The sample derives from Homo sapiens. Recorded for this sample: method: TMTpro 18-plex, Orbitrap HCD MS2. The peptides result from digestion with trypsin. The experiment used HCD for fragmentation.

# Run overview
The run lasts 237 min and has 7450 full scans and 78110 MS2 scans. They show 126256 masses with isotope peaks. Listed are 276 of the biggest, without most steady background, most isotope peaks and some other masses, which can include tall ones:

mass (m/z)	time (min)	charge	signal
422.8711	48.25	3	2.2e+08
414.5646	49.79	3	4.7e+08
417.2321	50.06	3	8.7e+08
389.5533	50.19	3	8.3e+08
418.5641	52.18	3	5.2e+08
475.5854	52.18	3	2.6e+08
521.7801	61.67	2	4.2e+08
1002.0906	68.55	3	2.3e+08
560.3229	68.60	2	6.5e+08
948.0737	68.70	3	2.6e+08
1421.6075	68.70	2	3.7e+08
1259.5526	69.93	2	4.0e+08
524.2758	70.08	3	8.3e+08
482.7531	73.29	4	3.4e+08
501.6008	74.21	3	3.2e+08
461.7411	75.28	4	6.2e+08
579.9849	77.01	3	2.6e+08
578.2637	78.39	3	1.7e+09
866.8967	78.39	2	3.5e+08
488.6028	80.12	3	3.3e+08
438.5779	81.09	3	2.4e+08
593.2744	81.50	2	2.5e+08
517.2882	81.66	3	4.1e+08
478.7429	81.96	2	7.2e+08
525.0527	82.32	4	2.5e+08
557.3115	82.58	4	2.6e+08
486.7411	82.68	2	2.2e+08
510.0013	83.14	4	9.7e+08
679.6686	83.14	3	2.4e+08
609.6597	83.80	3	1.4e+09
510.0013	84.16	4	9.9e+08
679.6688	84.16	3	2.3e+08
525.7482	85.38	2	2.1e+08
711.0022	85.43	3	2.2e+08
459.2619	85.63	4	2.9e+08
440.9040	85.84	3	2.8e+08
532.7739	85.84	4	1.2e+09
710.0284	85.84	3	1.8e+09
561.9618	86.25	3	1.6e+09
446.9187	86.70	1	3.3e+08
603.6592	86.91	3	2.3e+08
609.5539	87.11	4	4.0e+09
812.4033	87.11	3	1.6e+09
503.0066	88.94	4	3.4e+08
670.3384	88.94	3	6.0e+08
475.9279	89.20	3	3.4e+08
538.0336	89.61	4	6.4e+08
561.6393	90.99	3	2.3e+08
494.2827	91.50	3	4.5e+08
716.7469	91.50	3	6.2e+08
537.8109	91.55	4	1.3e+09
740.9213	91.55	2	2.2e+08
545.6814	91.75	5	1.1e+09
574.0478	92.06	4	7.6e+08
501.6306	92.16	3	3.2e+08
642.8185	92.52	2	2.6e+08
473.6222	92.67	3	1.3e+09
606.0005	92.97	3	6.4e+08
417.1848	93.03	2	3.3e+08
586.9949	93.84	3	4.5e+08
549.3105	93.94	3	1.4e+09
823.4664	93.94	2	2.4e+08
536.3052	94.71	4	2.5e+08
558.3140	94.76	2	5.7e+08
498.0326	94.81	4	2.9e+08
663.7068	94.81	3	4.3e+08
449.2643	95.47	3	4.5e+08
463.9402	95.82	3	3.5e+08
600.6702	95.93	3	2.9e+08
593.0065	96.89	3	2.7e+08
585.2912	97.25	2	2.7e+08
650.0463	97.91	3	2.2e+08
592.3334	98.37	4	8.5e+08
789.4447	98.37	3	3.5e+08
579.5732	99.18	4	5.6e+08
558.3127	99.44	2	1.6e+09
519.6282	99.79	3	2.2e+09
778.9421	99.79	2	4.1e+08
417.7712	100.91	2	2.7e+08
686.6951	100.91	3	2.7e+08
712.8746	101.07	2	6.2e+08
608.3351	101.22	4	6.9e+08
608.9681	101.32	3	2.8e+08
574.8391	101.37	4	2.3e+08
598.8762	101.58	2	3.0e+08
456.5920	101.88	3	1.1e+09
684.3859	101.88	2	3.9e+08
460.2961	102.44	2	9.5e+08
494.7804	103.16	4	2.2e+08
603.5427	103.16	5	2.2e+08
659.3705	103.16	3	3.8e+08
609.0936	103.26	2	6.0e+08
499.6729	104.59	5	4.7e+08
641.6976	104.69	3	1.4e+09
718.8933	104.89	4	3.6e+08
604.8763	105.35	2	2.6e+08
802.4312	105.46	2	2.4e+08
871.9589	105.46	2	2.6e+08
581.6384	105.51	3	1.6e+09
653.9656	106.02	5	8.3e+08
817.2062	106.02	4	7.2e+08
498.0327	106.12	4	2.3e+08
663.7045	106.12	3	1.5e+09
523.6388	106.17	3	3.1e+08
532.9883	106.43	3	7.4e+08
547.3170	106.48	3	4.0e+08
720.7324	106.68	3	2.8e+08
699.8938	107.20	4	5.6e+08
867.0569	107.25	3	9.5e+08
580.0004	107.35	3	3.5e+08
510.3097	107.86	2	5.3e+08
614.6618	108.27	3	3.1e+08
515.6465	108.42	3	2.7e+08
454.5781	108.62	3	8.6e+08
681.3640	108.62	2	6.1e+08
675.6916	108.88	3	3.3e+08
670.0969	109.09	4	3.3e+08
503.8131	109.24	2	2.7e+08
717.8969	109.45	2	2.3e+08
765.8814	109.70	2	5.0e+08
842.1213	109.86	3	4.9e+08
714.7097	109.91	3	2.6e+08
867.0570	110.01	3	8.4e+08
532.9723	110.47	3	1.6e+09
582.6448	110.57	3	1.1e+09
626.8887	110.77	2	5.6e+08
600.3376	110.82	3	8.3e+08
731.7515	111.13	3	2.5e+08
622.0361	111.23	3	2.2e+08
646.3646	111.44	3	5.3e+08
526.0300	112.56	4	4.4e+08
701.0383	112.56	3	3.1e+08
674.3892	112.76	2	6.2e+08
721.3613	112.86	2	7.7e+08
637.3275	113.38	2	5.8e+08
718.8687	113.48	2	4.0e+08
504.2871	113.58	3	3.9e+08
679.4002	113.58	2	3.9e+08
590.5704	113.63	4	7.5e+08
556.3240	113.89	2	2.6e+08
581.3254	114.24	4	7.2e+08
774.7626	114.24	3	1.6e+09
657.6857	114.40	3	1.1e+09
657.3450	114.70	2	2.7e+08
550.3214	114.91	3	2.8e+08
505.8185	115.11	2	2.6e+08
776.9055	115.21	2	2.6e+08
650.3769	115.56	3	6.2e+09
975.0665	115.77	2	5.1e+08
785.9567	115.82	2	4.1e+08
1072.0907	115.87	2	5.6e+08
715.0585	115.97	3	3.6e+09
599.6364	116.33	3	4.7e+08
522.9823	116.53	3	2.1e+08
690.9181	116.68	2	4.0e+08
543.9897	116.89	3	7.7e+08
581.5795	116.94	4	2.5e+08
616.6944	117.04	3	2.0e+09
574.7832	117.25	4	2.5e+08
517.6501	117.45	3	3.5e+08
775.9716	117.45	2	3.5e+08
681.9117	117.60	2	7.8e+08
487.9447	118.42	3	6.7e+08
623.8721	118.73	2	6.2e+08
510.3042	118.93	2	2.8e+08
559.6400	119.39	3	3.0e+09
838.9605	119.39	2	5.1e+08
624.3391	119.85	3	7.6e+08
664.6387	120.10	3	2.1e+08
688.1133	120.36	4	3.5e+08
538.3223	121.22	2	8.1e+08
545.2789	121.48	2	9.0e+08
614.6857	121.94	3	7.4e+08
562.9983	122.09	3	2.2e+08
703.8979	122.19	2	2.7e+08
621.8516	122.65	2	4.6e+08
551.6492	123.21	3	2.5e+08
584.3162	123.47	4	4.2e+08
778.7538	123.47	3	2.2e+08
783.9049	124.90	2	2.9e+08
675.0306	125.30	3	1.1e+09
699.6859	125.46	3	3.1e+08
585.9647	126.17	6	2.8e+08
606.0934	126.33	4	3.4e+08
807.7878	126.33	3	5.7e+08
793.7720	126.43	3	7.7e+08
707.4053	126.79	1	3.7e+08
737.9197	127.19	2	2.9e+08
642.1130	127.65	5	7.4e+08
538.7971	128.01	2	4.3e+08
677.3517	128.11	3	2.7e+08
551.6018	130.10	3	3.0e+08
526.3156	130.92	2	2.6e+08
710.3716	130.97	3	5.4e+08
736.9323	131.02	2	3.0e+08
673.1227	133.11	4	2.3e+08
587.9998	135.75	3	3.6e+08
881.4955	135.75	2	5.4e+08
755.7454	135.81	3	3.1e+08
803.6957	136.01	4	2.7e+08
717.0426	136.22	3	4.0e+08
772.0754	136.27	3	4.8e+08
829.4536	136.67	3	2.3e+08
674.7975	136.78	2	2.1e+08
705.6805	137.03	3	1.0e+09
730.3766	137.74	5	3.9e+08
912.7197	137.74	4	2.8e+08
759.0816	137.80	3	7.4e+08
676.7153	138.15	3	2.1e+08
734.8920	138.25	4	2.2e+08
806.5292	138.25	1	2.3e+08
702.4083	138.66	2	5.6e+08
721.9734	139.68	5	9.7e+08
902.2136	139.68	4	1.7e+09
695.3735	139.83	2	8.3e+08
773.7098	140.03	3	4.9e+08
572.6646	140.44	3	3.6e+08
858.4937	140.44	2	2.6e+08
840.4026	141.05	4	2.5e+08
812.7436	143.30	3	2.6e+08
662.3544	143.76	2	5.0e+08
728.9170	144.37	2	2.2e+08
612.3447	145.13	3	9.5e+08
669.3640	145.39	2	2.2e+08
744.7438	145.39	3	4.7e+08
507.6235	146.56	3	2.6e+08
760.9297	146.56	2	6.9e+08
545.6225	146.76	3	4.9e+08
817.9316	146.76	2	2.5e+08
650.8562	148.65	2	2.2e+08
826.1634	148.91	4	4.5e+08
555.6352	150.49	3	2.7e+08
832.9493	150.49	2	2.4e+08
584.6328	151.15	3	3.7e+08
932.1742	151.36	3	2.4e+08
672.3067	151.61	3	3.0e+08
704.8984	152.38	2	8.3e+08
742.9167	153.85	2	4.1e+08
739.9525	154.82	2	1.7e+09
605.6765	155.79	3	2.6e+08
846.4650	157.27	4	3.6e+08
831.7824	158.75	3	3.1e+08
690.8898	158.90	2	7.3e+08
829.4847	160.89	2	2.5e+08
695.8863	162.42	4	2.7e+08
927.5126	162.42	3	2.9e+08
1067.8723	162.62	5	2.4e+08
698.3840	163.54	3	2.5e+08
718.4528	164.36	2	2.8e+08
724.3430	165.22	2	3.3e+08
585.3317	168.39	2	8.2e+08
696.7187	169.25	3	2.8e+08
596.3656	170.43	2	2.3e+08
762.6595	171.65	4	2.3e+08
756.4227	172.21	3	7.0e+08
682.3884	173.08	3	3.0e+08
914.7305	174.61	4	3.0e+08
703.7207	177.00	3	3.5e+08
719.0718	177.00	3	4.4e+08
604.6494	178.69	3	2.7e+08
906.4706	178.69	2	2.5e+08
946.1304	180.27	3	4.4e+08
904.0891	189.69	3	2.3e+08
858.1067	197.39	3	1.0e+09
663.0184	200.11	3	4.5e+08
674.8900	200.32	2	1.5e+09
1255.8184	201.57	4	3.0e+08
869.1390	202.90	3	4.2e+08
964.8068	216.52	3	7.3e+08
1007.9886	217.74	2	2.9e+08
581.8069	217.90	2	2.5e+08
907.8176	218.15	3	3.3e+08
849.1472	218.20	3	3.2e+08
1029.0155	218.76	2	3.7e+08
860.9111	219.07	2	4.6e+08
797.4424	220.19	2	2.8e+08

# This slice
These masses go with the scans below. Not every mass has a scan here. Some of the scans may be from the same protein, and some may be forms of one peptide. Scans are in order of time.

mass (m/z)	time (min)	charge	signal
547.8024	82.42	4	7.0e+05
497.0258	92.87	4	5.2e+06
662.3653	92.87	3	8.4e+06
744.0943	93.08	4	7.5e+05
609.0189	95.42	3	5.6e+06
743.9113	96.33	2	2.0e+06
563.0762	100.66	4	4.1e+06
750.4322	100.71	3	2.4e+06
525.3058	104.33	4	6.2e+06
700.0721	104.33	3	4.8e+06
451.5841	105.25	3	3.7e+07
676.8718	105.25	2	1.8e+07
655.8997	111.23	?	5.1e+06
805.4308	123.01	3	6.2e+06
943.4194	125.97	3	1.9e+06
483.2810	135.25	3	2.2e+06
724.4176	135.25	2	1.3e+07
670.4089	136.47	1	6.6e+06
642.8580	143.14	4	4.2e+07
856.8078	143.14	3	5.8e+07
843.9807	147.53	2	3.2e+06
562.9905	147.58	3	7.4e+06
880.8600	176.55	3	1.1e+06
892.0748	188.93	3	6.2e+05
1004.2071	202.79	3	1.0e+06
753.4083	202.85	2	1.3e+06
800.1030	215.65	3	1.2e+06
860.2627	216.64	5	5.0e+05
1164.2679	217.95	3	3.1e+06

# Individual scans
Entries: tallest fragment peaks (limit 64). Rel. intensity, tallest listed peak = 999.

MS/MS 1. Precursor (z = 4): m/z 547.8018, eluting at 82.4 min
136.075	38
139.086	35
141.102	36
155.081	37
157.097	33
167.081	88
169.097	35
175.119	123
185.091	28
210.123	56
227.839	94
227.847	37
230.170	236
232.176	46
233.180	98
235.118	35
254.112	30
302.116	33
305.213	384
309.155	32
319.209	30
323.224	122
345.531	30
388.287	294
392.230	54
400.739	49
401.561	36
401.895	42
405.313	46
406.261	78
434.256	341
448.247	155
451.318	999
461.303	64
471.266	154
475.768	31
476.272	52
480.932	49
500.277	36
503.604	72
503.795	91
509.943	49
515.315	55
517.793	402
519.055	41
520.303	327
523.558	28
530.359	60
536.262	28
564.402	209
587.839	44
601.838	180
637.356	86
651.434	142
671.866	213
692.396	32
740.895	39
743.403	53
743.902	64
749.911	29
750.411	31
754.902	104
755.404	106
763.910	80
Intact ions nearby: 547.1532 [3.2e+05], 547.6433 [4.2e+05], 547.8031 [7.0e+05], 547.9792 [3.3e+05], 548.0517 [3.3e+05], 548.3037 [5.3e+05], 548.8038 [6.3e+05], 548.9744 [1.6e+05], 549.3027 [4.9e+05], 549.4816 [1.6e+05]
Labelled peaks: 451.318 y1; 564.402 y2; 651.434 y3; 406.261 b1; 400.739 b4++; 517.793 b6++; 345.531 b6+++; 601.838 b8++; 401.561 b8+++; 637.356 b9++; 671.866 b10-H3PO4++; 763.910 b12-H3PO4++; 305.213 intact tag; 401.895 b8+++ isotope
Proposed peptide: [TMTpro]-TTHRPHPAAS[Phospho]PSLK[TMTpro]
Confidence: near certain, 99%
Protein: Ankyrin-2 (ANK2, Q01484)

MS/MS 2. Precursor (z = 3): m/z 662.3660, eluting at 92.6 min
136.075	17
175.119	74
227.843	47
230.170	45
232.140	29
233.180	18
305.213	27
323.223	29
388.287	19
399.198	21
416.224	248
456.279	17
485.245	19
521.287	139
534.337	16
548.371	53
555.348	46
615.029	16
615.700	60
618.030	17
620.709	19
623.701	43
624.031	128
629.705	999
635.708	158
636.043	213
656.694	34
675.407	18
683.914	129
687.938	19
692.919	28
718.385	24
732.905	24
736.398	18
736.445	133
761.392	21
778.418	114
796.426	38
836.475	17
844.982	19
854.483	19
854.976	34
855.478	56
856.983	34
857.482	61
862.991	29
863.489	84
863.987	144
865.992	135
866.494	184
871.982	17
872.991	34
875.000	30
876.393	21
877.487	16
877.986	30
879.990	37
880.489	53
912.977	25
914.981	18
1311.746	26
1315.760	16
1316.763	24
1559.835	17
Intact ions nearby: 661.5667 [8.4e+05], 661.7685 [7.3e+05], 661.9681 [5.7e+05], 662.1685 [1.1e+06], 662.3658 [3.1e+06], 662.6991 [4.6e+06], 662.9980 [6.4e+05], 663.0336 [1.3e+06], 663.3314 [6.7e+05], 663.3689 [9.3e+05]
Labelled peaks: 175.119 y1; 232.140 y2; 416.224 y4; 876.393 y8; 732.905 y10++; 521.287 b2; 555.348 b4++; 399.198 y4-NH3; 485.245 y5-H3PO4; 778.418 y8-H3PO4; 683.914 y10-H3PO4++; 736.445 b8-H3PO4++; 629.705 p-H3PO4+++; 656.694 p-NH3+++; 305.213 intact tag
Proposed peptide: [TMTpro]-TDK[TMTpro]RPPVS[Phospho]PSGR
Confidence: near certain, 99%
Protein: Ankyrin-2 (ANK2, Q01484)

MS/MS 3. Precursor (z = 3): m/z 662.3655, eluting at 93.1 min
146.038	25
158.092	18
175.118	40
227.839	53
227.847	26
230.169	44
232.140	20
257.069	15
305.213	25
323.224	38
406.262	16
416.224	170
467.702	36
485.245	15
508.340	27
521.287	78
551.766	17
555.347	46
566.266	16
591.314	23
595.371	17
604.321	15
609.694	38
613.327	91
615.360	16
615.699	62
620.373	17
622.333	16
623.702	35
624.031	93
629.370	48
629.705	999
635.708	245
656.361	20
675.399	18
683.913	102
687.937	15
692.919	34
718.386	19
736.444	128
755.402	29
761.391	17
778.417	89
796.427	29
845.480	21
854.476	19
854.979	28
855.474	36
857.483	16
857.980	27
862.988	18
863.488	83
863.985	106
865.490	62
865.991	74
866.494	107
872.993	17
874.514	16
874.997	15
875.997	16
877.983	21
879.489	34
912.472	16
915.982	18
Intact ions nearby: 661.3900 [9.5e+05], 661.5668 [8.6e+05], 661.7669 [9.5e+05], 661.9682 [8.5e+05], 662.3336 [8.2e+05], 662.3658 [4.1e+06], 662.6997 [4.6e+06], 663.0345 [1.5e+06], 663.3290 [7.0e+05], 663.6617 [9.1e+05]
The same precursor as scan 2. Shared peaks include scan 2's b2, b4++, y1, y2 and y4.
Labelled peaks: 175.118 y1; 232.140 y2; 416.224 y4; 406.262 b1; 521.287 b2; 555.347 b4++; 158.092 y1-NH3; 485.245 y5-H3PO4; 778.417 y8-H3PO4; 683.913 y10-H3PO4++; 736.444 b8-H3PO4++; 629.705 p-H3PO4+++; 656.361 p-H2O+++; 305.213 intact tag
Proposed peptide: [TMTpro]-TDK[TMTpro]RPPVS[Phospho]PSGR
Confidence: near certain, 99%
Protein: Ankyrin-2 (ANK2, Q01484)

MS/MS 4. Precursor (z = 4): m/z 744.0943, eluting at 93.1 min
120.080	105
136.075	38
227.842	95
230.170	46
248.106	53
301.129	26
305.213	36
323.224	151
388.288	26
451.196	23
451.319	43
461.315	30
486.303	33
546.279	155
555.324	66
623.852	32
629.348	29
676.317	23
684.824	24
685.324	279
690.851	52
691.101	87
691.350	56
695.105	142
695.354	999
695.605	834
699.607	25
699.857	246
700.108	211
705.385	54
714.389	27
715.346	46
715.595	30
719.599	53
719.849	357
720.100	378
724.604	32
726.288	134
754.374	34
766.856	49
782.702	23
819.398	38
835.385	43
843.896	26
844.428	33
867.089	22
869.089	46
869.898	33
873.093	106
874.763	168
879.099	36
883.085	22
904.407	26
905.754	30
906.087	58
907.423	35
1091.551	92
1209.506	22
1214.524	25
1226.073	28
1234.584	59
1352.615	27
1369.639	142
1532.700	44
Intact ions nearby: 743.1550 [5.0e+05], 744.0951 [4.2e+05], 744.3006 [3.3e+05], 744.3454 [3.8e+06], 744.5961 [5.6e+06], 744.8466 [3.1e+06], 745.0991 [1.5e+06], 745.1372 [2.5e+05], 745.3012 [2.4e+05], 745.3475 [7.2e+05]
Labelled peaks: none made
Proposed peptide: none found

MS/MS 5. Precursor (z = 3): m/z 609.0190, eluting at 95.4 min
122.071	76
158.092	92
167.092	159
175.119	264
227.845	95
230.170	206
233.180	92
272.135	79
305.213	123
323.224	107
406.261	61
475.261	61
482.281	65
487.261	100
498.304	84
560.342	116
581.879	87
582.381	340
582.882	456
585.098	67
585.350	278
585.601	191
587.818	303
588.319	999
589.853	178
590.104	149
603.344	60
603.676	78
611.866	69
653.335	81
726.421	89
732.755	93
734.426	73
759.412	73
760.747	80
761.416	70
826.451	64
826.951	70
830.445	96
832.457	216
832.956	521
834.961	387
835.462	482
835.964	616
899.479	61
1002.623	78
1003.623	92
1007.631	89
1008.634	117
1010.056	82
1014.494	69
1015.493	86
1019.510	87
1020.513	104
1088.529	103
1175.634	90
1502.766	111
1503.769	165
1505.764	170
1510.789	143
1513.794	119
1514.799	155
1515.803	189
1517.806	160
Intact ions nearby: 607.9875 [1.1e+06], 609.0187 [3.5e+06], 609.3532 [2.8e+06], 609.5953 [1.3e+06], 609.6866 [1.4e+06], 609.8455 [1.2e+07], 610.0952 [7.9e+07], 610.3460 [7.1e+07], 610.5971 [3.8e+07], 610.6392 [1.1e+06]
Labelled peaks: 175.119 y1; 475.261 y4; 830.445 y7; 1088.529 y9; 498.304 b3++; 611.866 b5++; 158.092 y1-NH3; 272.135 y2-NH3; 603.344 p-NH3+++; 305.213 intact tag; 603.676 p-NH3+++ isotope
Proposed peptide: [TMTpro]-K[TMTpro]EELNQSVNR
Confidence: very likely, 90%
Protein: Centriole and centriolar satellite protein OFD1 (OFD1, O75665)

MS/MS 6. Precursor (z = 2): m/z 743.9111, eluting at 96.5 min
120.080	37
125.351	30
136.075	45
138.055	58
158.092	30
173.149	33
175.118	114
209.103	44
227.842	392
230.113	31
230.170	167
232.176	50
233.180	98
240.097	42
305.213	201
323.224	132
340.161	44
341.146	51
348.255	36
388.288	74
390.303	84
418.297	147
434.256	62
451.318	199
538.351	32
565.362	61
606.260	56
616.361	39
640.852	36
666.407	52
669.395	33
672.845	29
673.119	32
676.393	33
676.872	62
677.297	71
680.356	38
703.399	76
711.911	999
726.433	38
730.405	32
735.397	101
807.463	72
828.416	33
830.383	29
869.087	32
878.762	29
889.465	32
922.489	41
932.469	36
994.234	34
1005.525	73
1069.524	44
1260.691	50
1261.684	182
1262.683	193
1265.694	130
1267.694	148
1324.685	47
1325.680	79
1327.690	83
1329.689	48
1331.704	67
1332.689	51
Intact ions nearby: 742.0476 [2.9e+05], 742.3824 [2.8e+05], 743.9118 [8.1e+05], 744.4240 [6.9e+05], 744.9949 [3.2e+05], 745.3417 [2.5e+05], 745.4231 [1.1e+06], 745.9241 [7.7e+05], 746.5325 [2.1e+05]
Labelled peaks: 451.318 y1; 565.362 y2; 807.463 y4; 922.489 y5; 1069.524 y6; 418.297 b1; 680.356 b3; 676.393 y3-NH3; 1005.525 y6-CH4SO; 616.361 b3-CH4SO; 730.405 b4-CH4SO; 390.303 a1; 711.911 p-CH4SO++; 735.397 p-NH3++; 305.213 intact tag
Proposed peptide: [TMTpro]-LM[Oxidation]DNQNK[TMTpro]
Confidence: likely, 80%
Protein: Cadherin-1 (CDH1, P12830), if the peptide is right

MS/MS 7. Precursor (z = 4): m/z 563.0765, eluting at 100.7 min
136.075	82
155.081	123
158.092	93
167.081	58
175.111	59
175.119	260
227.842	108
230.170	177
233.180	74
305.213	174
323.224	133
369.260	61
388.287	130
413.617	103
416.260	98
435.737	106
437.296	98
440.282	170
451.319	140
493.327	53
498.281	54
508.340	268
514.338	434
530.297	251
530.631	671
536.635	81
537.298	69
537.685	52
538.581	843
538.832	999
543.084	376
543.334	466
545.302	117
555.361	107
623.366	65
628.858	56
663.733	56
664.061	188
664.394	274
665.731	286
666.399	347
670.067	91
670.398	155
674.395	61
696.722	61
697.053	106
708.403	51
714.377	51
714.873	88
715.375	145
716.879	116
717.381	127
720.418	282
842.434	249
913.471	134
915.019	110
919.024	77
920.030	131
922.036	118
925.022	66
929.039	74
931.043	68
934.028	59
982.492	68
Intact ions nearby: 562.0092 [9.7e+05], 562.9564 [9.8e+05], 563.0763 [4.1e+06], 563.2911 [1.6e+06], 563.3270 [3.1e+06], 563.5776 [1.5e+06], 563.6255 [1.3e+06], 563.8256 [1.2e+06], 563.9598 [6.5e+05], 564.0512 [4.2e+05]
Labelled peaks: 175.119 y1; 416.260 y3; 545.302 y4; 842.434 y7; 913.471 y8; 369.260 b1++; 158.092 y1-NH3; 982.492 y9-H3PO4; 538.581 p-H3PO4++++; 305.213 intact tag; 538.832 p-H3PO4++++ isotope
Proposed peptide: [TMTpro]-K[TMTpro]K[TMTpro]S[Phospho]APAEEQLR
Confidence: near certain, 99%
Protein: PIN2/TERF1-interacting telomerase inhibitor 1 (PINX1, Q96BK5)

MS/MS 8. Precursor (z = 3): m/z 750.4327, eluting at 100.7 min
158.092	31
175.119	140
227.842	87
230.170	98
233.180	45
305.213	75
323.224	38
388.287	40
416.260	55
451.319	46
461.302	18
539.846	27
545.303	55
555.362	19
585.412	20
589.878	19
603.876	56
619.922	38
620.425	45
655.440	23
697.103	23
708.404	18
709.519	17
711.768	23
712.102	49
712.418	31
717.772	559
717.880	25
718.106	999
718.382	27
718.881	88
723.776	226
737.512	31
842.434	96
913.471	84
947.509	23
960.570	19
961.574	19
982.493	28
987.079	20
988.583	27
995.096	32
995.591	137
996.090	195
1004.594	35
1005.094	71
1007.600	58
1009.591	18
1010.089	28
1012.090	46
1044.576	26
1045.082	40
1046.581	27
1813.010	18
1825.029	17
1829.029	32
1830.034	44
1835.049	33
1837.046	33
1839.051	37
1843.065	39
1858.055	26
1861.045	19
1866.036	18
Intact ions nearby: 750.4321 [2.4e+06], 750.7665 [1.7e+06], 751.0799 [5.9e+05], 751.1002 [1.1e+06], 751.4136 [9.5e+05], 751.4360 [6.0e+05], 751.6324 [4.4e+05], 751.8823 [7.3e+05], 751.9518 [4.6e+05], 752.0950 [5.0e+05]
The same neutral mass as scan 7, in a different charge state and at about the same time. Shared peaks include scan 7's y1, y3, y4, y7 and y8.
Labelled peaks: 175.119 y1; 416.260 y3; 545.303 y4; 842.434 y7; 913.471 y8; 737.512 b1; 585.412 b2++; 158.092 y1-NH3; 982.493 y9-H3PO4; 619.922 b3-H3PO4++; 655.440 b4-H3PO4++; 709.519 a1; 717.772 p-H3PO4+++; 305.213 intact tag; 620.425 b3-H3PO4++ isotope; 718.106 p-H3PO4+++ isotope
Proposed peptide: [TMTpro]-K[TMTpro]K[TMTpro]S[Phospho]APAEEQLR
Confidence: near certain, 99%
Protein: PIN2/TERF1-interacting telomerase inhibitor 1 (PINX1, Q96BK5)

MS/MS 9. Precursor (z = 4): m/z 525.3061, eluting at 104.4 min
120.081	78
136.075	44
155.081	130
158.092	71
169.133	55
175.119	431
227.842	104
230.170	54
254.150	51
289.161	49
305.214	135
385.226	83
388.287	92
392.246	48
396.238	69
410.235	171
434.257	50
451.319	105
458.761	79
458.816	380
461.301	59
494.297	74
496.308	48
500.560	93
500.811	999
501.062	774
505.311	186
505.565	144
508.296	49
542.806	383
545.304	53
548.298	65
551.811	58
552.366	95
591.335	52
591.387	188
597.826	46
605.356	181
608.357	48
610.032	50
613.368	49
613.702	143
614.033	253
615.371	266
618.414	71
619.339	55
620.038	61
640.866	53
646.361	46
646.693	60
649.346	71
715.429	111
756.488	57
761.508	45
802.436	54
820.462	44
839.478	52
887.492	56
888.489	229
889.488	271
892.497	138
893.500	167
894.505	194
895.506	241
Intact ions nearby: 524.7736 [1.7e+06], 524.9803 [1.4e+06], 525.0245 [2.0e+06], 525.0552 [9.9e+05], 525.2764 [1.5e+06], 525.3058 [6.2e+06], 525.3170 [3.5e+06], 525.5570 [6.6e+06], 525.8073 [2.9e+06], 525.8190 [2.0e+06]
Labelled peaks: 175.119 y1; 458.816 y5++; 410.235 b4++; 458.761 b5++; 508.296 b6++; 158.092 y1-NH3; 591.387 y8-H3PO4++; 802.436 b4-NH3; 542.806 b7-H3PO4++; 591.335 b8-H3PO4++; 640.866 b9-H3PO4++; 500.811 p-H3PO4++++; 305.214 intact tag; 501.062 p-H3PO4++++ isotope
Proposed peptide: [TMTpro]-RQTEPVS[Phospho]PVLK[TMTpro]R
Confidence: near certain, 99%
Protein: ZZ-type zinc finger-containing protein 3 (ZZZ3, Q8IYH5)

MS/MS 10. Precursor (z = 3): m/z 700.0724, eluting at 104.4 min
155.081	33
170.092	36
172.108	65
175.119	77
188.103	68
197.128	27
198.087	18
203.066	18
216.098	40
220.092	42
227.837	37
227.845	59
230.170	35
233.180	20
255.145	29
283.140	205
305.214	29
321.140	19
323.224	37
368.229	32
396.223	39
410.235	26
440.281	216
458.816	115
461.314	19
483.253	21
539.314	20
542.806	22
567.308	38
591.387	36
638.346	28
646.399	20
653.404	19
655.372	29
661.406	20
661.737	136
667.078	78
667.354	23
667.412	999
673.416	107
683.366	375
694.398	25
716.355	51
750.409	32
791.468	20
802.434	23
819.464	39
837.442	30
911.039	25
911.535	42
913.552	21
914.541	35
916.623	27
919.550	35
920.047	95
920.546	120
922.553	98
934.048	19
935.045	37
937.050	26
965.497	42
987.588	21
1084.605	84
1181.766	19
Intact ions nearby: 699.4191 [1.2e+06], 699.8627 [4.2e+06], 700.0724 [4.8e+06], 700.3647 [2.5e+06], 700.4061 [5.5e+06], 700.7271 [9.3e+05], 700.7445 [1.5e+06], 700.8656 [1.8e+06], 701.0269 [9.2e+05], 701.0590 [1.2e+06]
The same neutral mass as scan 9, at another charge and at about the same time. Shared peaks include scan 9's b4++, y1 and y5++.
Labelled peaks: 175.119 y1; 916.623 y5; 458.816 y5++; 461.314 b1; 819.464 b4; 410.235 b4++; 1181.766 y8-H3PO4; 591.387 y8-H3PO4++; 802.434 b4-NH3; 1084.605 b7-H3PO4; 542.806 b7-H3PO4++; 913.552 b11-H3PO4++; 791.468 a4; 667.412 p-H3PO4+++; 694.398 p-NH3+++; 305.214 intact tag
Proposed peptide: [TMTpro]-RQTEPVS[Phospho]PVLK[TMTpro]R
Confidence: very likely, 90%
Protein: ZZ-type zinc finger-containing protein 3 (ZZZ3, Q8IYH5)

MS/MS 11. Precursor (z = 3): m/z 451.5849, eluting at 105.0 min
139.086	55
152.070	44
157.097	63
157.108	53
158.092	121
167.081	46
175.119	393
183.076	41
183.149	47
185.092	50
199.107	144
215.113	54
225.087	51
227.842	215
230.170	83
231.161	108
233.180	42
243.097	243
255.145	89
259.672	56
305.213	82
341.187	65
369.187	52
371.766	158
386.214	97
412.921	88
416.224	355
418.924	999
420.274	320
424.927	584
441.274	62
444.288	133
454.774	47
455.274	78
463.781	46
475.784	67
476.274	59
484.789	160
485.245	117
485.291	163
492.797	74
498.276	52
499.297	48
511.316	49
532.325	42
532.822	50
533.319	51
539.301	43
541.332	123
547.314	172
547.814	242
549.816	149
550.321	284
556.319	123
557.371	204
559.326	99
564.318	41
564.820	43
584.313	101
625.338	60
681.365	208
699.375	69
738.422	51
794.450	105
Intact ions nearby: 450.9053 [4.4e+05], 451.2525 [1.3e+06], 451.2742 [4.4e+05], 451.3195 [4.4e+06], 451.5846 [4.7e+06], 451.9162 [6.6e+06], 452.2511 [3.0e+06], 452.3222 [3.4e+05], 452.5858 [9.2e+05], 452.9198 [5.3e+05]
Labelled peaks: 175.119 y1; 416.224 y4; 231.161 b1++; 157.108 y1-H2O; 158.092 y1-NH3; 215.113 y2-NH3; 485.245 y5-H3PO4; 584.313 y6-H3PO4; 681.365 y7-H3PO4; 341.187 y7-H3PO4++; 794.450 y8-H3PO4; 557.371 b2-NH3; 420.274 b5-H3PO4++; 418.924 p-H3PO4+++; 305.213 intact tag
Proposed peptide: [TMTpro]-RLPVS[Phospho]PSGR
Confidence: near certain, 99%
Protein: Ankyrin-2 (ANK2, Q01484)

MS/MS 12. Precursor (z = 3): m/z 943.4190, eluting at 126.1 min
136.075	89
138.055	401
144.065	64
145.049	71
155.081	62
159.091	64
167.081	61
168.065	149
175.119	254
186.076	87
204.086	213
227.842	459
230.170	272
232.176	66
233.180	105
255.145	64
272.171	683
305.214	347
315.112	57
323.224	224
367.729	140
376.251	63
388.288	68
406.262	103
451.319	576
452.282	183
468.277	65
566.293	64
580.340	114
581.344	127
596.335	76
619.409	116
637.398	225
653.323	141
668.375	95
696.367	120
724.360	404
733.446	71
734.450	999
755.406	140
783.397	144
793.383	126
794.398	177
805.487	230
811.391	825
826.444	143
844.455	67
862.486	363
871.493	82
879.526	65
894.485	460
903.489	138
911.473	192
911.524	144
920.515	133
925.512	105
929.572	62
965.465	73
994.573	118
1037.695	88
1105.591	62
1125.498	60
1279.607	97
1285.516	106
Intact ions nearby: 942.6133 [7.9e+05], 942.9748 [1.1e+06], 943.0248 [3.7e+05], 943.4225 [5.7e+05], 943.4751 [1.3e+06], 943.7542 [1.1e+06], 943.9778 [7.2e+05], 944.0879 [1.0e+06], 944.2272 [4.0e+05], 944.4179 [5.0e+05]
Labelled peaks: 451.319 y1; 637.398 y2; 734.450 y3; 367.729 y3++; 805.487 y4; 920.515 y5; 1105.591 y7; 406.262 b1; 566.293 b2; 653.323 b3; 724.360 b4; 811.391 b5; 965.465 b7; 1125.498 b8; 1285.516 b9; 903.489 y5-NH3; 793.383 b5-H2O; 696.367 a4; 783.397 a5; 315.112 PGC[Carbamidomethyl] internal; 159.091 imm. W; 305.214 intact tag
Proposed peptide: [TMTpro]-TC[Carbamidomethyl]SASPGC[Carbamidomethyl]C[Carbamidomethyl]GSM[Oxidation]M[Oxidation]GQDAPWK[TMTpro]
Confidence: near certain, 99%
Protein: Inositol-tetrakisphosphate 1-kinase (ITPK1, Q13572)

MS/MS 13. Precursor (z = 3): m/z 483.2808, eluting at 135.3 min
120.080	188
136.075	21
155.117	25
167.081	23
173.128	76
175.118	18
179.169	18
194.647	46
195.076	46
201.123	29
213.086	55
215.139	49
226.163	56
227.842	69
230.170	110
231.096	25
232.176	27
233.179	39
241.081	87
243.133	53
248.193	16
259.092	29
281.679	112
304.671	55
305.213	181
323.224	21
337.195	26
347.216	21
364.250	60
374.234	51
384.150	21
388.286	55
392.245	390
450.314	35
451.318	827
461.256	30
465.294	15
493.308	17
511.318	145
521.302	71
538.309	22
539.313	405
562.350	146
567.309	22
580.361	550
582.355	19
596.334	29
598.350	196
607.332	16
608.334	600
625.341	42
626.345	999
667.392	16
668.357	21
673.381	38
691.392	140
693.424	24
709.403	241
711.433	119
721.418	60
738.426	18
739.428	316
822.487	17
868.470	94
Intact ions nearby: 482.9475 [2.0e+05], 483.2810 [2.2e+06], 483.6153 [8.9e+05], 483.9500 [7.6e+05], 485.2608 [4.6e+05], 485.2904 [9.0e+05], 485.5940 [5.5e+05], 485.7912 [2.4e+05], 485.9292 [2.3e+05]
Labelled peaks: 451.318 y1; 226.163 y1++; 580.361 y2; 709.403 y3; 822.487 y4; 392.245 b1; 539.313 b2; 626.345 b3; 739.428 b4; 868.470 b5; 562.350 y2-H2O; 281.679 y2-H2O++; 691.392 y3-H2O; 521.302 b2-H2O; 608.334 b3-H2O; 721.418 b4-H2O; 364.250 a1; 511.318 a2; 598.350 a3; 711.433 a4; 173.128 SL-CO internal; 201.123 SL internal; 215.139 LE-CO internal; 231.096 EE-CO internal; 241.081 EE-H2O internal; 243.133 LE internal; 259.092 EE internal; 120.080 imm. F; 305.213 intact tag
Proposed peptide: [TMTpro]-SFSLEEK[TMTpro]
Confidence: near certain, 99%
Protein: PIN2/TERF1-interacting telomerase inhibitor 1 (PINX1, Q96BK5)

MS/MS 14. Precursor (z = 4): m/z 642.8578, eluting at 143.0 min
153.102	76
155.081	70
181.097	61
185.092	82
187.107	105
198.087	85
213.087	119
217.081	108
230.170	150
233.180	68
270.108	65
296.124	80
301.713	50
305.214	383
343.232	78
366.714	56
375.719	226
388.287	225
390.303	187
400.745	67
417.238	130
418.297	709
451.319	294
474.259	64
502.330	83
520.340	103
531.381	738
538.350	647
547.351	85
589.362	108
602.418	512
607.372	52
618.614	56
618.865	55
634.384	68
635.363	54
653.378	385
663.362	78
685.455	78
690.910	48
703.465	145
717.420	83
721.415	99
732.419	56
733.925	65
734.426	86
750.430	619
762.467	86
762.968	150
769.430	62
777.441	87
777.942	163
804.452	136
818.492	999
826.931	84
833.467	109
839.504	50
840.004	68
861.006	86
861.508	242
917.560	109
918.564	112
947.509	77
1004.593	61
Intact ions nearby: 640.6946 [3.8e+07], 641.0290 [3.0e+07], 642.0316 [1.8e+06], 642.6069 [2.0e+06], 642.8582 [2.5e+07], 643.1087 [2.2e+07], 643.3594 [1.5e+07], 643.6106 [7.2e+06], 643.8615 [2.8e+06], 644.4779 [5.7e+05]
Labelled peaks: 451.319 y1; 538.350 y2; 653.378 y3; 750.430 y4; 375.719 y4++; 418.297 b1; 531.381 b2; 602.418 b3; 703.465 b4; 818.492 b5; 917.560 b6; 1004.593 b7; 762.467 b9++; 520.340 y2-H2O; 635.363 y3-H2O; 732.419 y4-H2O; 366.714 y4-H2O++; 833.467 y5-H3PO4; 417.238 y5-H3PO4++; 947.509 y6-H3PO4; 474.259 y6-H3PO4++; 733.925 y8-H3PO4++; 777.441 y9-H3PO4++; 685.455 b4-H2O; 861.006 b11-H3PO4++; 390.303 a1; 185.092 PD-CO internal; 187.107 VS internal; 213.087 PD internal; 217.081 TD internal; 547.351 K[TMTpro]N internal; 589.362 SSK[TMTpro]-H2O internal; 607.372 SSK[TMTpro] internal; 634.384 SK[TMTpro]N internal; 721.415 SSK[TMTpro]N internal; 305.214 intact tag; 734.426 y8-H3PO4++ isotope; 762.968 b9++ isotope; 777.942 y9-H3PO4++ isotope; 918.564 b6 isotope
Proposed peptide: [TMTpro]-ILATDVSSK[TMTpro]NT[Phospho]PDSK[TMTpro]
Confidence: near certain, 99%
Protein: Centromere protein C (CENPC, Q03188)

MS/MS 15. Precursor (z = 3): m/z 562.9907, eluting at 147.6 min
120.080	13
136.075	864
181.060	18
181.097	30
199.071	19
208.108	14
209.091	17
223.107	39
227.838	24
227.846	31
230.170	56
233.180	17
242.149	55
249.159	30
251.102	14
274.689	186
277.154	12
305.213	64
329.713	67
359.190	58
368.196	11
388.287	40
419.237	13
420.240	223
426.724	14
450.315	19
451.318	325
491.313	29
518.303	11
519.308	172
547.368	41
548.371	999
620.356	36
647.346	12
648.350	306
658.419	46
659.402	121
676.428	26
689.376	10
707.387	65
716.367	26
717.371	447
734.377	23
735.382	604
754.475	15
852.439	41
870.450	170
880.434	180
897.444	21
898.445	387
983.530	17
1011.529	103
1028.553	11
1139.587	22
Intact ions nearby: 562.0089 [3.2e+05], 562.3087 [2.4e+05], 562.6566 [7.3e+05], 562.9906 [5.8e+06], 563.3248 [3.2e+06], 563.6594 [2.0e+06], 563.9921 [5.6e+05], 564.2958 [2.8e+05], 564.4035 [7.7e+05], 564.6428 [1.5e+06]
Labelled peaks: 451.318 y1; 548.371 y2; 274.689 y2++; 676.428 y3; 420.240 b1; 519.308 b2; 648.350 b3; 735.382 b4; 898.445 b5; 1011.529 b6; 1139.587 b7; 658.419 y3-H2O; 659.402 y3-NH3; 717.371 b4-H2O; 880.434 b5-H2O; 491.313 a2; 620.356 a3; 707.387 a4; 870.450 a5; 983.530 a6; 223.107 SY-CO internal; 242.149 LQ internal; 249.159 YL-CO internal; 251.102 SY internal; 277.154 YL internal; 136.075 imm. Y; 305.213 intact tag
Proposed peptide: [TMTpro]-DVESYLQPK[TMTpro]
Confidence: near certain, 99%
Protein: PIN2/TERF1-interacting telomerase inhibitor 1 (PINX1, Q96BK5)

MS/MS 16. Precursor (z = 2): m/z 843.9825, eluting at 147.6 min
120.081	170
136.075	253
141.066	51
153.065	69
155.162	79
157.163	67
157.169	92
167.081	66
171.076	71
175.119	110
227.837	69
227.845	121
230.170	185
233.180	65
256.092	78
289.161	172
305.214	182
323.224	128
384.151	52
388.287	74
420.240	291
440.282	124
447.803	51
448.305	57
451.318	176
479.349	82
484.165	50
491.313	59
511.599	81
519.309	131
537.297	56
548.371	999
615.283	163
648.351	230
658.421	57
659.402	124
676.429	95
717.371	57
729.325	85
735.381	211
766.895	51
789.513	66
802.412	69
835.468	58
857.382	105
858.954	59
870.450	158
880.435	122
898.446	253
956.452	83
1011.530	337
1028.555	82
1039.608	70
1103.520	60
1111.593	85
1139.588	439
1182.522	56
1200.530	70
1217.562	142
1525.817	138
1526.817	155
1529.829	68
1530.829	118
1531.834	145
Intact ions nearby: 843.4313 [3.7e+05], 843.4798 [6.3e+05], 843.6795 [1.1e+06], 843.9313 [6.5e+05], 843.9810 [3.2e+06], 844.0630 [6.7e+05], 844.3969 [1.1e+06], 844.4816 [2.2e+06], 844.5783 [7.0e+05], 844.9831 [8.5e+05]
The same neutral mass as scan 15, in a different charge state and at about the same time. Shared peaks include scan 15's b3, b4, b5, b6, b7, y1, y2 and y3.
Labelled peaks: 451.318 y1; 548.371 y2; 676.429 y3; 789.513 y4; 1039.608 y6; 420.240 b1; 519.309 b2; 648.351 b3; 735.381 b4; 898.446 b5; 1011.530 b6; 1139.588 b7; 658.421 y3-H2O; 659.402 y3-NH3; 717.371 b4-H2O; 880.435 b5-H2O; 491.313 a2; 870.450 a5; 1111.593 a7; 835.468 p-NH3++; 136.075 imm. Y; 305.214 intact tag
Proposed peptide: [TMTpro]-DVESYLQPK[TMTpro]
Confidence: near certain, 99%
Protein: PIN2/TERF1-interacting telomerase inhibitor 1 (PINX1, Q96BK5)

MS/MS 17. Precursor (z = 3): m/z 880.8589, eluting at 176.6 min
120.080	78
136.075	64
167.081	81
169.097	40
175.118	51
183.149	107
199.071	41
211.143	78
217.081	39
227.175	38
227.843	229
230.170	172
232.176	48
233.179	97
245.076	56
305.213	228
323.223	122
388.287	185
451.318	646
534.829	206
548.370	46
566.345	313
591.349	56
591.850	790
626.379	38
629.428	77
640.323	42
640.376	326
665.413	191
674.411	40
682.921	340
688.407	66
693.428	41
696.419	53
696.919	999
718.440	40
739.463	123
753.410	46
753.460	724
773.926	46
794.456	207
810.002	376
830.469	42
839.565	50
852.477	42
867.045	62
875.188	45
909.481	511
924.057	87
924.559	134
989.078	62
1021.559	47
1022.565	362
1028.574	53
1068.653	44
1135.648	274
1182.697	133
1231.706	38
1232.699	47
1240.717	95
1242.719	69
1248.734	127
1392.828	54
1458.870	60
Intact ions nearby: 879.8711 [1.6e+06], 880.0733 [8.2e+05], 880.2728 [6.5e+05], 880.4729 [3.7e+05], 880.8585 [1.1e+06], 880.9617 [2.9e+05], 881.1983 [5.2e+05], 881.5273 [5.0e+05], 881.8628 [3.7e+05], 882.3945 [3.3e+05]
Labelled peaks: 451.318 y1; 566.345 y2; 665.413 y3; 794.456 y4; 909.481 y5; 1022.565 y6; 1135.648 y7; 1248.734 y8; 1458.870 y10; 1068.653 b4; 534.829 b4++; 1182.697 b5; 591.850 b5++; 640.376 b6++; 1392.828 b7; 696.919 b7++; 753.460 b8++; 810.002 b9++; 924.057 b11++; 1231.706 y8-NH3; 688.407 b7-NH3++; 875.188 p-NH3+++; 183.149 PL-CO internal; 211.143 PL internal; 217.081 DE-CO internal; 227.175 LI internal; 245.076 DE internal; 305.213 intact tag; 924.559 b11++ isotope; 1232.699 y8-NH3 isotope
Proposed peptide: [TMTpro]-TK[TMTpro]TENPLILIDEVDK[TMTpro]
Confidence: near certain, 99%
Protein: Lon protease homolog, mitochondrial (LONP1, P36776)

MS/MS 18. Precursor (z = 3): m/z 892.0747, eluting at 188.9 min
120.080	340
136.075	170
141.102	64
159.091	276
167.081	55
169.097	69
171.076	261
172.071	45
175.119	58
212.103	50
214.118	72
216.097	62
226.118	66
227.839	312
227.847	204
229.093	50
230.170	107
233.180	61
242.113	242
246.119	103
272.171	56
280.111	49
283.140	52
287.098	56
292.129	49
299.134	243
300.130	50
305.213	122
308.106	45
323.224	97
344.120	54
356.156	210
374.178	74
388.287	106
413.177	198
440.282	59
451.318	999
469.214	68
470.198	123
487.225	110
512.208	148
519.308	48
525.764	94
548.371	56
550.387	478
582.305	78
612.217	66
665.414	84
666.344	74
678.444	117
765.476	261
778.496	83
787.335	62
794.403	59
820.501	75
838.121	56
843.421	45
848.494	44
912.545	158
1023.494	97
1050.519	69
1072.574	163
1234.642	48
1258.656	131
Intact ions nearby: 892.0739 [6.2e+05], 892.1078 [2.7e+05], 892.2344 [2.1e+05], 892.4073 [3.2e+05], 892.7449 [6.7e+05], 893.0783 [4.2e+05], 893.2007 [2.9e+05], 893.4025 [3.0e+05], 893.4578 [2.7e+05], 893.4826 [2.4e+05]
Labelled peaks: 451.318 y1; 550.387 y2; 678.444 y3; 765.476 y4; 912.545 y5; 1072.574 y6; 1258.656 y7; 171.076 b2; 242.113 b3; 299.134 b4; 356.156 b5; 413.177 b6; 470.198 b7; 612.217 b8-H2O; 214.118 a3; 141.102 PA-CO internal; 169.097 PA internal; 172.071 GN internal; 216.097 SQ internal; 226.118 PAG internal; 229.093 GGN internal; 280.111 C[Carbamidomethyl]F-CO internal; 283.140 PAGG internal; 287.098 GND internal; 300.130 AGGN internal; 308.106 C[Carbamidomethyl]F internal; 344.120 GGND internal; 512.208 PAGGND internal; 120.080 imm. F; 159.091 imm. W; 305.213 intact tag
Proposed peptide: [Acetyl]-AGAGGGGC[Carbamidomethyl]PAGGNDFQWC[Carbamidomethyl]FSQVK[TMTpro]
Confidence: near certain, 99%
Protein: Serine/threonine-protein phosphatase 2A 55 kDa regulatory subunit B delta isoform (PPP2R2D, Q66LE6)

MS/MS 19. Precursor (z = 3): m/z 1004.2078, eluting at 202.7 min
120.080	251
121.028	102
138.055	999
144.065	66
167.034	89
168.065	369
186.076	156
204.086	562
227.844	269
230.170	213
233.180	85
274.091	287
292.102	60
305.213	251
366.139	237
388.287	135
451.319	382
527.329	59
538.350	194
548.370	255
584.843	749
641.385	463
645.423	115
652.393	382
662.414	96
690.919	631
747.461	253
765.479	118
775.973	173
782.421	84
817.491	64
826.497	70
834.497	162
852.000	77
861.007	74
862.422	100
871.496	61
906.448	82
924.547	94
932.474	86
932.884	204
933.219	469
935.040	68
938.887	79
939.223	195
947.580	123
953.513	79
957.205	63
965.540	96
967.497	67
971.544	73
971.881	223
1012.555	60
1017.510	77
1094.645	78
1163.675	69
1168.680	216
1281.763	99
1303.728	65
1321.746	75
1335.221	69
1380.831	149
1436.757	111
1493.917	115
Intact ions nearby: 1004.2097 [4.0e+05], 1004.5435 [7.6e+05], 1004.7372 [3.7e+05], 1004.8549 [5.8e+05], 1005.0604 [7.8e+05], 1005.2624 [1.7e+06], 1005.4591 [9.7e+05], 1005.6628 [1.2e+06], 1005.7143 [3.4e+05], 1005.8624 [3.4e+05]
Labelled peaks: 451.319 y1; 538.350 y2; 652.393 y3; 765.479 y4; 932.474 y5; 527.329 b4++; 1168.680 b5; 584.843 b5++; 1281.763 b6; 641.385 b6++; 1380.831 b7; 690.919 b7++; 1493.917 b8; 747.461 b8++; 775.973 b9++; 826.497 b10++; 834.497 y5-H3PO4; 947.580 y6-H3PO4; 1094.645 y7-H3PO4; 817.491 b10-H2O++; 861.007 b11-H3PO4++; 971.544 p-H3PO4+++; 662.414 K[TMTpro]TQ internal; 120.080 imm. F; 305.213 intact tag; 971.881 p-H3PO4+++ isotope
Proposed peptide: [TMTpro]-SK[TMTpro]TQDIVLGTS[Phospho]FLS[Phospho]INSK[TMTpro]
Confidence: likely, 70%
Runners-up: [TMTpro]-SK[TMTpro]TQDIVLGT[Phospho]SFLS[Phospho]INSK[TMTpro] - long shot, 30%
Protein: Erbin (ERBIN, Q96RT1)

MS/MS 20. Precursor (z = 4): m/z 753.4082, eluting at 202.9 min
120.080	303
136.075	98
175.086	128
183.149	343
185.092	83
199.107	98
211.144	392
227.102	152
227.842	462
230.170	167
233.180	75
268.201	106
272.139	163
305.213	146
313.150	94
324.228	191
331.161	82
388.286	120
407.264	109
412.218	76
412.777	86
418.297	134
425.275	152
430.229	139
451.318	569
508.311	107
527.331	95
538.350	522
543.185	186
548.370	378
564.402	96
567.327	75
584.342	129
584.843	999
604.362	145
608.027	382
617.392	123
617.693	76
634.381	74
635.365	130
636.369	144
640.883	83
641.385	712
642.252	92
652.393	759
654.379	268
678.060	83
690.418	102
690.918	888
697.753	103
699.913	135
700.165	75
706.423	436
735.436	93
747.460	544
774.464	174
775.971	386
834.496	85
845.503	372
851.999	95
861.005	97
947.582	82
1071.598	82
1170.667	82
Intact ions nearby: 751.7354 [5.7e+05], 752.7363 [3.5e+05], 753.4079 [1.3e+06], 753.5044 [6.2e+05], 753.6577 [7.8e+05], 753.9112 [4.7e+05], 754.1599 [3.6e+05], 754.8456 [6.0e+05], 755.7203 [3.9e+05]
Labelled peaks: 451.318 y1; 538.350 y2; 652.393 y3; 412.777 b2++; 527.331 b4++; 584.843 b5++; 641.385 b6++; 690.918 b7++; 747.460 b8++; 775.971 b9++; 634.381 y3-H2O; 635.365 y3-NH3; 834.496 y5-H3PO4; 947.582 y6-H3PO4; 861.005 b11-H3PO4++; 120.080 imm. F; 305.213 intact tag
Proposed peptide: [TMTpro]-SK[TMTpro]TQDIVLGTS[Phospho]FLS[Phospho]INSK[TMTpro]
Confidence: likely, 75%
Runners-up: [TMTpro]-SK[TMTpro]TQDIVLGT[Phospho]SFLS[Phospho]INSK[TMTpro] - long shot, 25%
Protein: Erbin (ERBIN, Q96RT1)

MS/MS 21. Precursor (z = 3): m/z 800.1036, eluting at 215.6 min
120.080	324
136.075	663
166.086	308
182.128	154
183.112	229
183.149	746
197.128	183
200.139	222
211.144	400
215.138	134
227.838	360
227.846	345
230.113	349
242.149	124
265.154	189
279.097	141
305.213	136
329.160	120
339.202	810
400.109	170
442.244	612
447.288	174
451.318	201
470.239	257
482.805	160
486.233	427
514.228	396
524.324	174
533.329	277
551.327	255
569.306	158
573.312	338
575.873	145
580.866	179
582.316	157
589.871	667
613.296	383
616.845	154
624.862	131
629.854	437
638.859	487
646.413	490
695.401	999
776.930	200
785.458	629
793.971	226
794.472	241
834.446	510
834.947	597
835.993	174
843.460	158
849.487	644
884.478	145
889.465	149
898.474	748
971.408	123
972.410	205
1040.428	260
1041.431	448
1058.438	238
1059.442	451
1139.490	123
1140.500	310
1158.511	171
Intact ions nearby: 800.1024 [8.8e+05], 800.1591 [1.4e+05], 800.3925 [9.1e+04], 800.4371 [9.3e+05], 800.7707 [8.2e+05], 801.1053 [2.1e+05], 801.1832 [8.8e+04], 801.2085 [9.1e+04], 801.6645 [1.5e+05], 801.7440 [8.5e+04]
Labelled peaks: 166.086 y1; 265.154 y2; 582.316 b5++; 638.859 b6++; 695.401 b7++; 776.930 b8++; 834.446 b9++; 898.474 b10++; 447.288 b3-H3PO4++; 482.805 b4-H3PO4++; 533.329 b5-H3PO4++; 573.312 b5-H2O++; 589.871 b6-H3PO4++; 629.854 b6-H2O++; 646.413 b7-H3PO4++; 785.458 b9-H3PO4++; 849.487 b10-H3PO4++; 889.465 b10-H2O++; 183.149 PL-CO internal; 197.128 TL-H2O internal; 211.144 PL internal; 215.138 TL internal; 242.149 LQ internal; 279.097 YD internal; 339.202 QPL internal; 120.080 imm. F; 136.075 imm. Y; 305.213 intact tag; 834.947 b9++ isotope
Proposed peptide: [TMTpro]-SK[TMTpro]S[Phospho]ATLLYDQPLQVF
Confidence: likely, 65%
Runners-up: [TMTpro]-S[Phospho]K[TMTpro]SATLLYDQPLQVF - long shot, 30%
Protein: Erbin (ERBIN, Q96RT1)

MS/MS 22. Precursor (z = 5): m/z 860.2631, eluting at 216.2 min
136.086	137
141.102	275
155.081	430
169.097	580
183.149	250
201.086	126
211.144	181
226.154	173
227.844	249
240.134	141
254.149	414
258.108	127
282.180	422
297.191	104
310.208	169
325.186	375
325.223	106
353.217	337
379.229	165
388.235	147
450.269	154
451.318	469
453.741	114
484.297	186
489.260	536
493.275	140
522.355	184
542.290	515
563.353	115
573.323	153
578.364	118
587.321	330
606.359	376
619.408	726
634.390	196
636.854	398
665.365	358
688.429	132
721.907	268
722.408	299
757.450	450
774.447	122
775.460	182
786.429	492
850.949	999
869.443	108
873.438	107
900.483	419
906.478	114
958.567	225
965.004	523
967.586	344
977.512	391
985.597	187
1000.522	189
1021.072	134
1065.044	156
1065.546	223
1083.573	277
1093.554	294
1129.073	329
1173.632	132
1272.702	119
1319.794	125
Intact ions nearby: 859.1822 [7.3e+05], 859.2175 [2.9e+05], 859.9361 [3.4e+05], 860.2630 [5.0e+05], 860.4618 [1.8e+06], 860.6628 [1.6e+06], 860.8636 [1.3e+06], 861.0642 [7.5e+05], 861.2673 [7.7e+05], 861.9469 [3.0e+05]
Labelled peaks: 665.365 y14+++; 1083.573 y16++; 775.460 b5; 1173.632 b9; 1272.702 b10; 757.450 b5-H2O
Proposed peptide: [TMTpro]-SVNGLINGNVVPC[Carbamidomethyl]NGEISGDFLNNPFK[TMTpro]QENVLAR isolated at M+3
Confidence: toss-up, 45%
Runners-up: [TMTpro]-SVNGLINGNVVPC[Carbamidomethyl]N[Deamidated]GEISGDFLNNPFK[TMTpro]QENVLAR isolated at M+2 - long shot, 5%
Protein: Centriole and centriolar satellite protein OFD1 (OFD1, O75665), if the peptide is right

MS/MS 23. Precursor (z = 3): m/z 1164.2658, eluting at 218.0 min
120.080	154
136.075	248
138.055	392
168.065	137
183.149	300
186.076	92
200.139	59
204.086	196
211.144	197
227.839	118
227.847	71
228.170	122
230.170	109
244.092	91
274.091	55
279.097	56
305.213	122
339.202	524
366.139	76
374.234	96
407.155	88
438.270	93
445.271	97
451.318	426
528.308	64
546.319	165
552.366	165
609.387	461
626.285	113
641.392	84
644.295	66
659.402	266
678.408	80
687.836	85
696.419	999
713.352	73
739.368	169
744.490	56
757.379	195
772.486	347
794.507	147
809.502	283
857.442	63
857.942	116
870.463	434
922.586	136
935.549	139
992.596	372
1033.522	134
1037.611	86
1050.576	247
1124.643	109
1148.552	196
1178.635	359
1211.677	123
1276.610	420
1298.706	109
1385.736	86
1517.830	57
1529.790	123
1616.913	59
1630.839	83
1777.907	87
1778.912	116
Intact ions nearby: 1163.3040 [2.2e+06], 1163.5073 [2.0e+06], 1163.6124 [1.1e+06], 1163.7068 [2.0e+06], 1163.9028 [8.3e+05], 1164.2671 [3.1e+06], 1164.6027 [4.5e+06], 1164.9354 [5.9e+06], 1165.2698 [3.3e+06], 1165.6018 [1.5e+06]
Labelled peaks: 451.318 y1; 552.366 y2; 609.387 y3; 696.419 y4; 809.502 y5; 922.586 y6; 1037.611 y7; 1124.643 y8; 1211.677 y9; 1298.706 y10; 1385.736 y11; 1529.790 y13; 1630.839 y14; 1777.907 y15; 644.295 b3; 757.379 b4; 870.463 b5; 1033.522 b6; 1148.552 b7; 1276.610 b8; 678.408 y4-H2O; 445.271 b2-H3PO4; 546.319 b3-H3PO4; 626.285 b3-H2O; 659.402 b4-H3PO4; 739.368 b4-H2O; 772.486 b5-H3PO4; 935.549 b6-H3PO4; 1050.576 b7-H3PO4; 1178.635 b8-H3PO4; 183.149 PL-CO internal; 211.144 PL internal; 244.092 DQ internal; 279.097 YD internal; 339.202 QPL internal; 407.155 YDQ internal; 438.270 PLQV internal; 120.080 imm. F; 136.075 imm. Y; 305.213 intact tag; 1778.912 y15 isotope
Proposed peptide: [TMTpro]-S[Phospho]ATLLYDQPLQVFTGSSSSSDLISGTK[TMTpro]
Confidence: near certain, 98%
Protein: Erbin (ERBIN, Q96RT1)

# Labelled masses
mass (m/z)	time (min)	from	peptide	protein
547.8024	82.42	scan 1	[TMTpro]-TTHRPHPAAS[Phospho]PSLK[TMTpro]	ANK2
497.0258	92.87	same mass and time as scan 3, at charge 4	[TMTpro]-TDK[TMTpro]RPPVS[Phospho]PSGR	ANK2
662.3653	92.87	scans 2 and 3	[TMTpro]-TDK[TMTpro]RPPVS[Phospho]PSGR	ANK2
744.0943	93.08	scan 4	unlabelled	-
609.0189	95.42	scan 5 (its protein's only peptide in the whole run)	[TMTpro]-K[TMTpro]EELNQSVNR	OFD1 (rests on one peptide)
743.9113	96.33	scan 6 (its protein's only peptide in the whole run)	[TMTpro]-LM[Oxidation]DNQNK[TMTpro] (uncertain)	CDH1, if the peptide is right (rests on one peptide)
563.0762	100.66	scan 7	[TMTpro]-K[TMTpro]K[TMTpro]S[Phospho]APAEEQLR	PINX1
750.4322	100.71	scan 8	[TMTpro]-K[TMTpro]K[TMTpro]S[Phospho]APAEEQLR	PINX1
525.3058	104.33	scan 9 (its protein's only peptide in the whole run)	[TMTpro]-RQTEPVS[Phospho]PVLK[TMTpro]R	ZZZ3 (rests on one peptide)
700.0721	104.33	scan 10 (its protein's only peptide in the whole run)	[TMTpro]-RQTEPVS[Phospho]PVLK[TMTpro]R	ZZZ3 (rests on one peptide)
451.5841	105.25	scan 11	[TMTpro]-RLPVS[Phospho]PSGR	ANK2
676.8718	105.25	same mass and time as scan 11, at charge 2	[TMTpro]-RLPVS[Phospho]PSGR	ANK2
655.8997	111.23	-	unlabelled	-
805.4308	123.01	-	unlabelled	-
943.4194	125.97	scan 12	[TMTpro]-TC[Carbamidomethyl]SASPGC[Carbamidomethyl]C[Carbamidomethyl]GSM[Oxidation]M[Oxidation]GQDAPWK[TMTpro]	ITPK1
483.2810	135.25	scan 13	[TMTpro]-SFSLEEK[TMTpro]	PINX1
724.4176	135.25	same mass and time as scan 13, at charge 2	[TMTpro]-SFSLEEK[TMTpro]	PINX1
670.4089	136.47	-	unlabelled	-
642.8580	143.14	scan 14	[TMTpro]-ILATDVSSK[TMTpro]NT[Phospho]PDSK[TMTpro]	CENPC
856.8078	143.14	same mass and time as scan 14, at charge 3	[TMTpro]-ILATDVSSK[TMTpro]NT[Phospho]PDSK[TMTpro]	CENPC
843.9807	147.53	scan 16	[TMTpro]-DVESYLQPK[TMTpro]	PINX1
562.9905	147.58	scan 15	[TMTpro]-DVESYLQPK[TMTpro]	PINX1
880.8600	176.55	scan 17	[TMTpro]-TK[TMTpro]TENPLILIDEVDK[TMTpro]	LONP1
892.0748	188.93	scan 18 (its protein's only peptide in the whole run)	[Acetyl]-AGAGGGGC[Carbamidomethyl]PAGGNDFQWC[Carbamidomethyl]FSQVK[TMTpro]	PPP2R2D (rests on one peptide)
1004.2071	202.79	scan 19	[TMTpro]-SK[TMTpro]TQDIVLGTS[Phospho]FLS[Phospho]INSK[TMTpro] (site uncertain)	ERBIN
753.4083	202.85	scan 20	[TMTpro]-SK[TMTpro]TQDIVLGTS[Phospho]FLS[Phospho]INSK[TMTpro] (site uncertain)	ERBIN
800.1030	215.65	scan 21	[TMTpro]-SK[TMTpro]S[Phospho]ATLLYDQPLQVF (site uncertain)	ERBIN
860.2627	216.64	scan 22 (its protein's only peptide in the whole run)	[TMTpro]-SVNGLINGNVVPC[Carbamidomethyl]NGEISGDFLNNPFK[TMTpro]QENVLAR isolated at M+3 (only a guess)	OFD1, if the peptide is right (rests on one peptide)
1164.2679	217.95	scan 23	[TMTpro]-S[Phospho]ATLLYDQPLQVFTGSSSSSDLISGTK[TMTpro]	ERBIN

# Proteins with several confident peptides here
- Scans 1, 2, 3 and 11: 3 peptides of Ankyrin-2 (ANK2, Q01484). These scans cover residues 1801-1814, 1910-1921 and 1936-1944 of its 3957 residues.
- Scans 7, 8, 13, 15 and 16: 3 peptides of PIN2/TERF1-interacting telomerase inhibitor 1 (PINX1, Q96BK5). These scans cover residues 110-116, 223-231 and 252-262 of its 328 residues.
- Scans 19, 20, 21 and 23: 3 peptides of Erbin (ERBIN, Q96RT1). These scans cover residues 784-801 and 913-941 of its 1412 residues.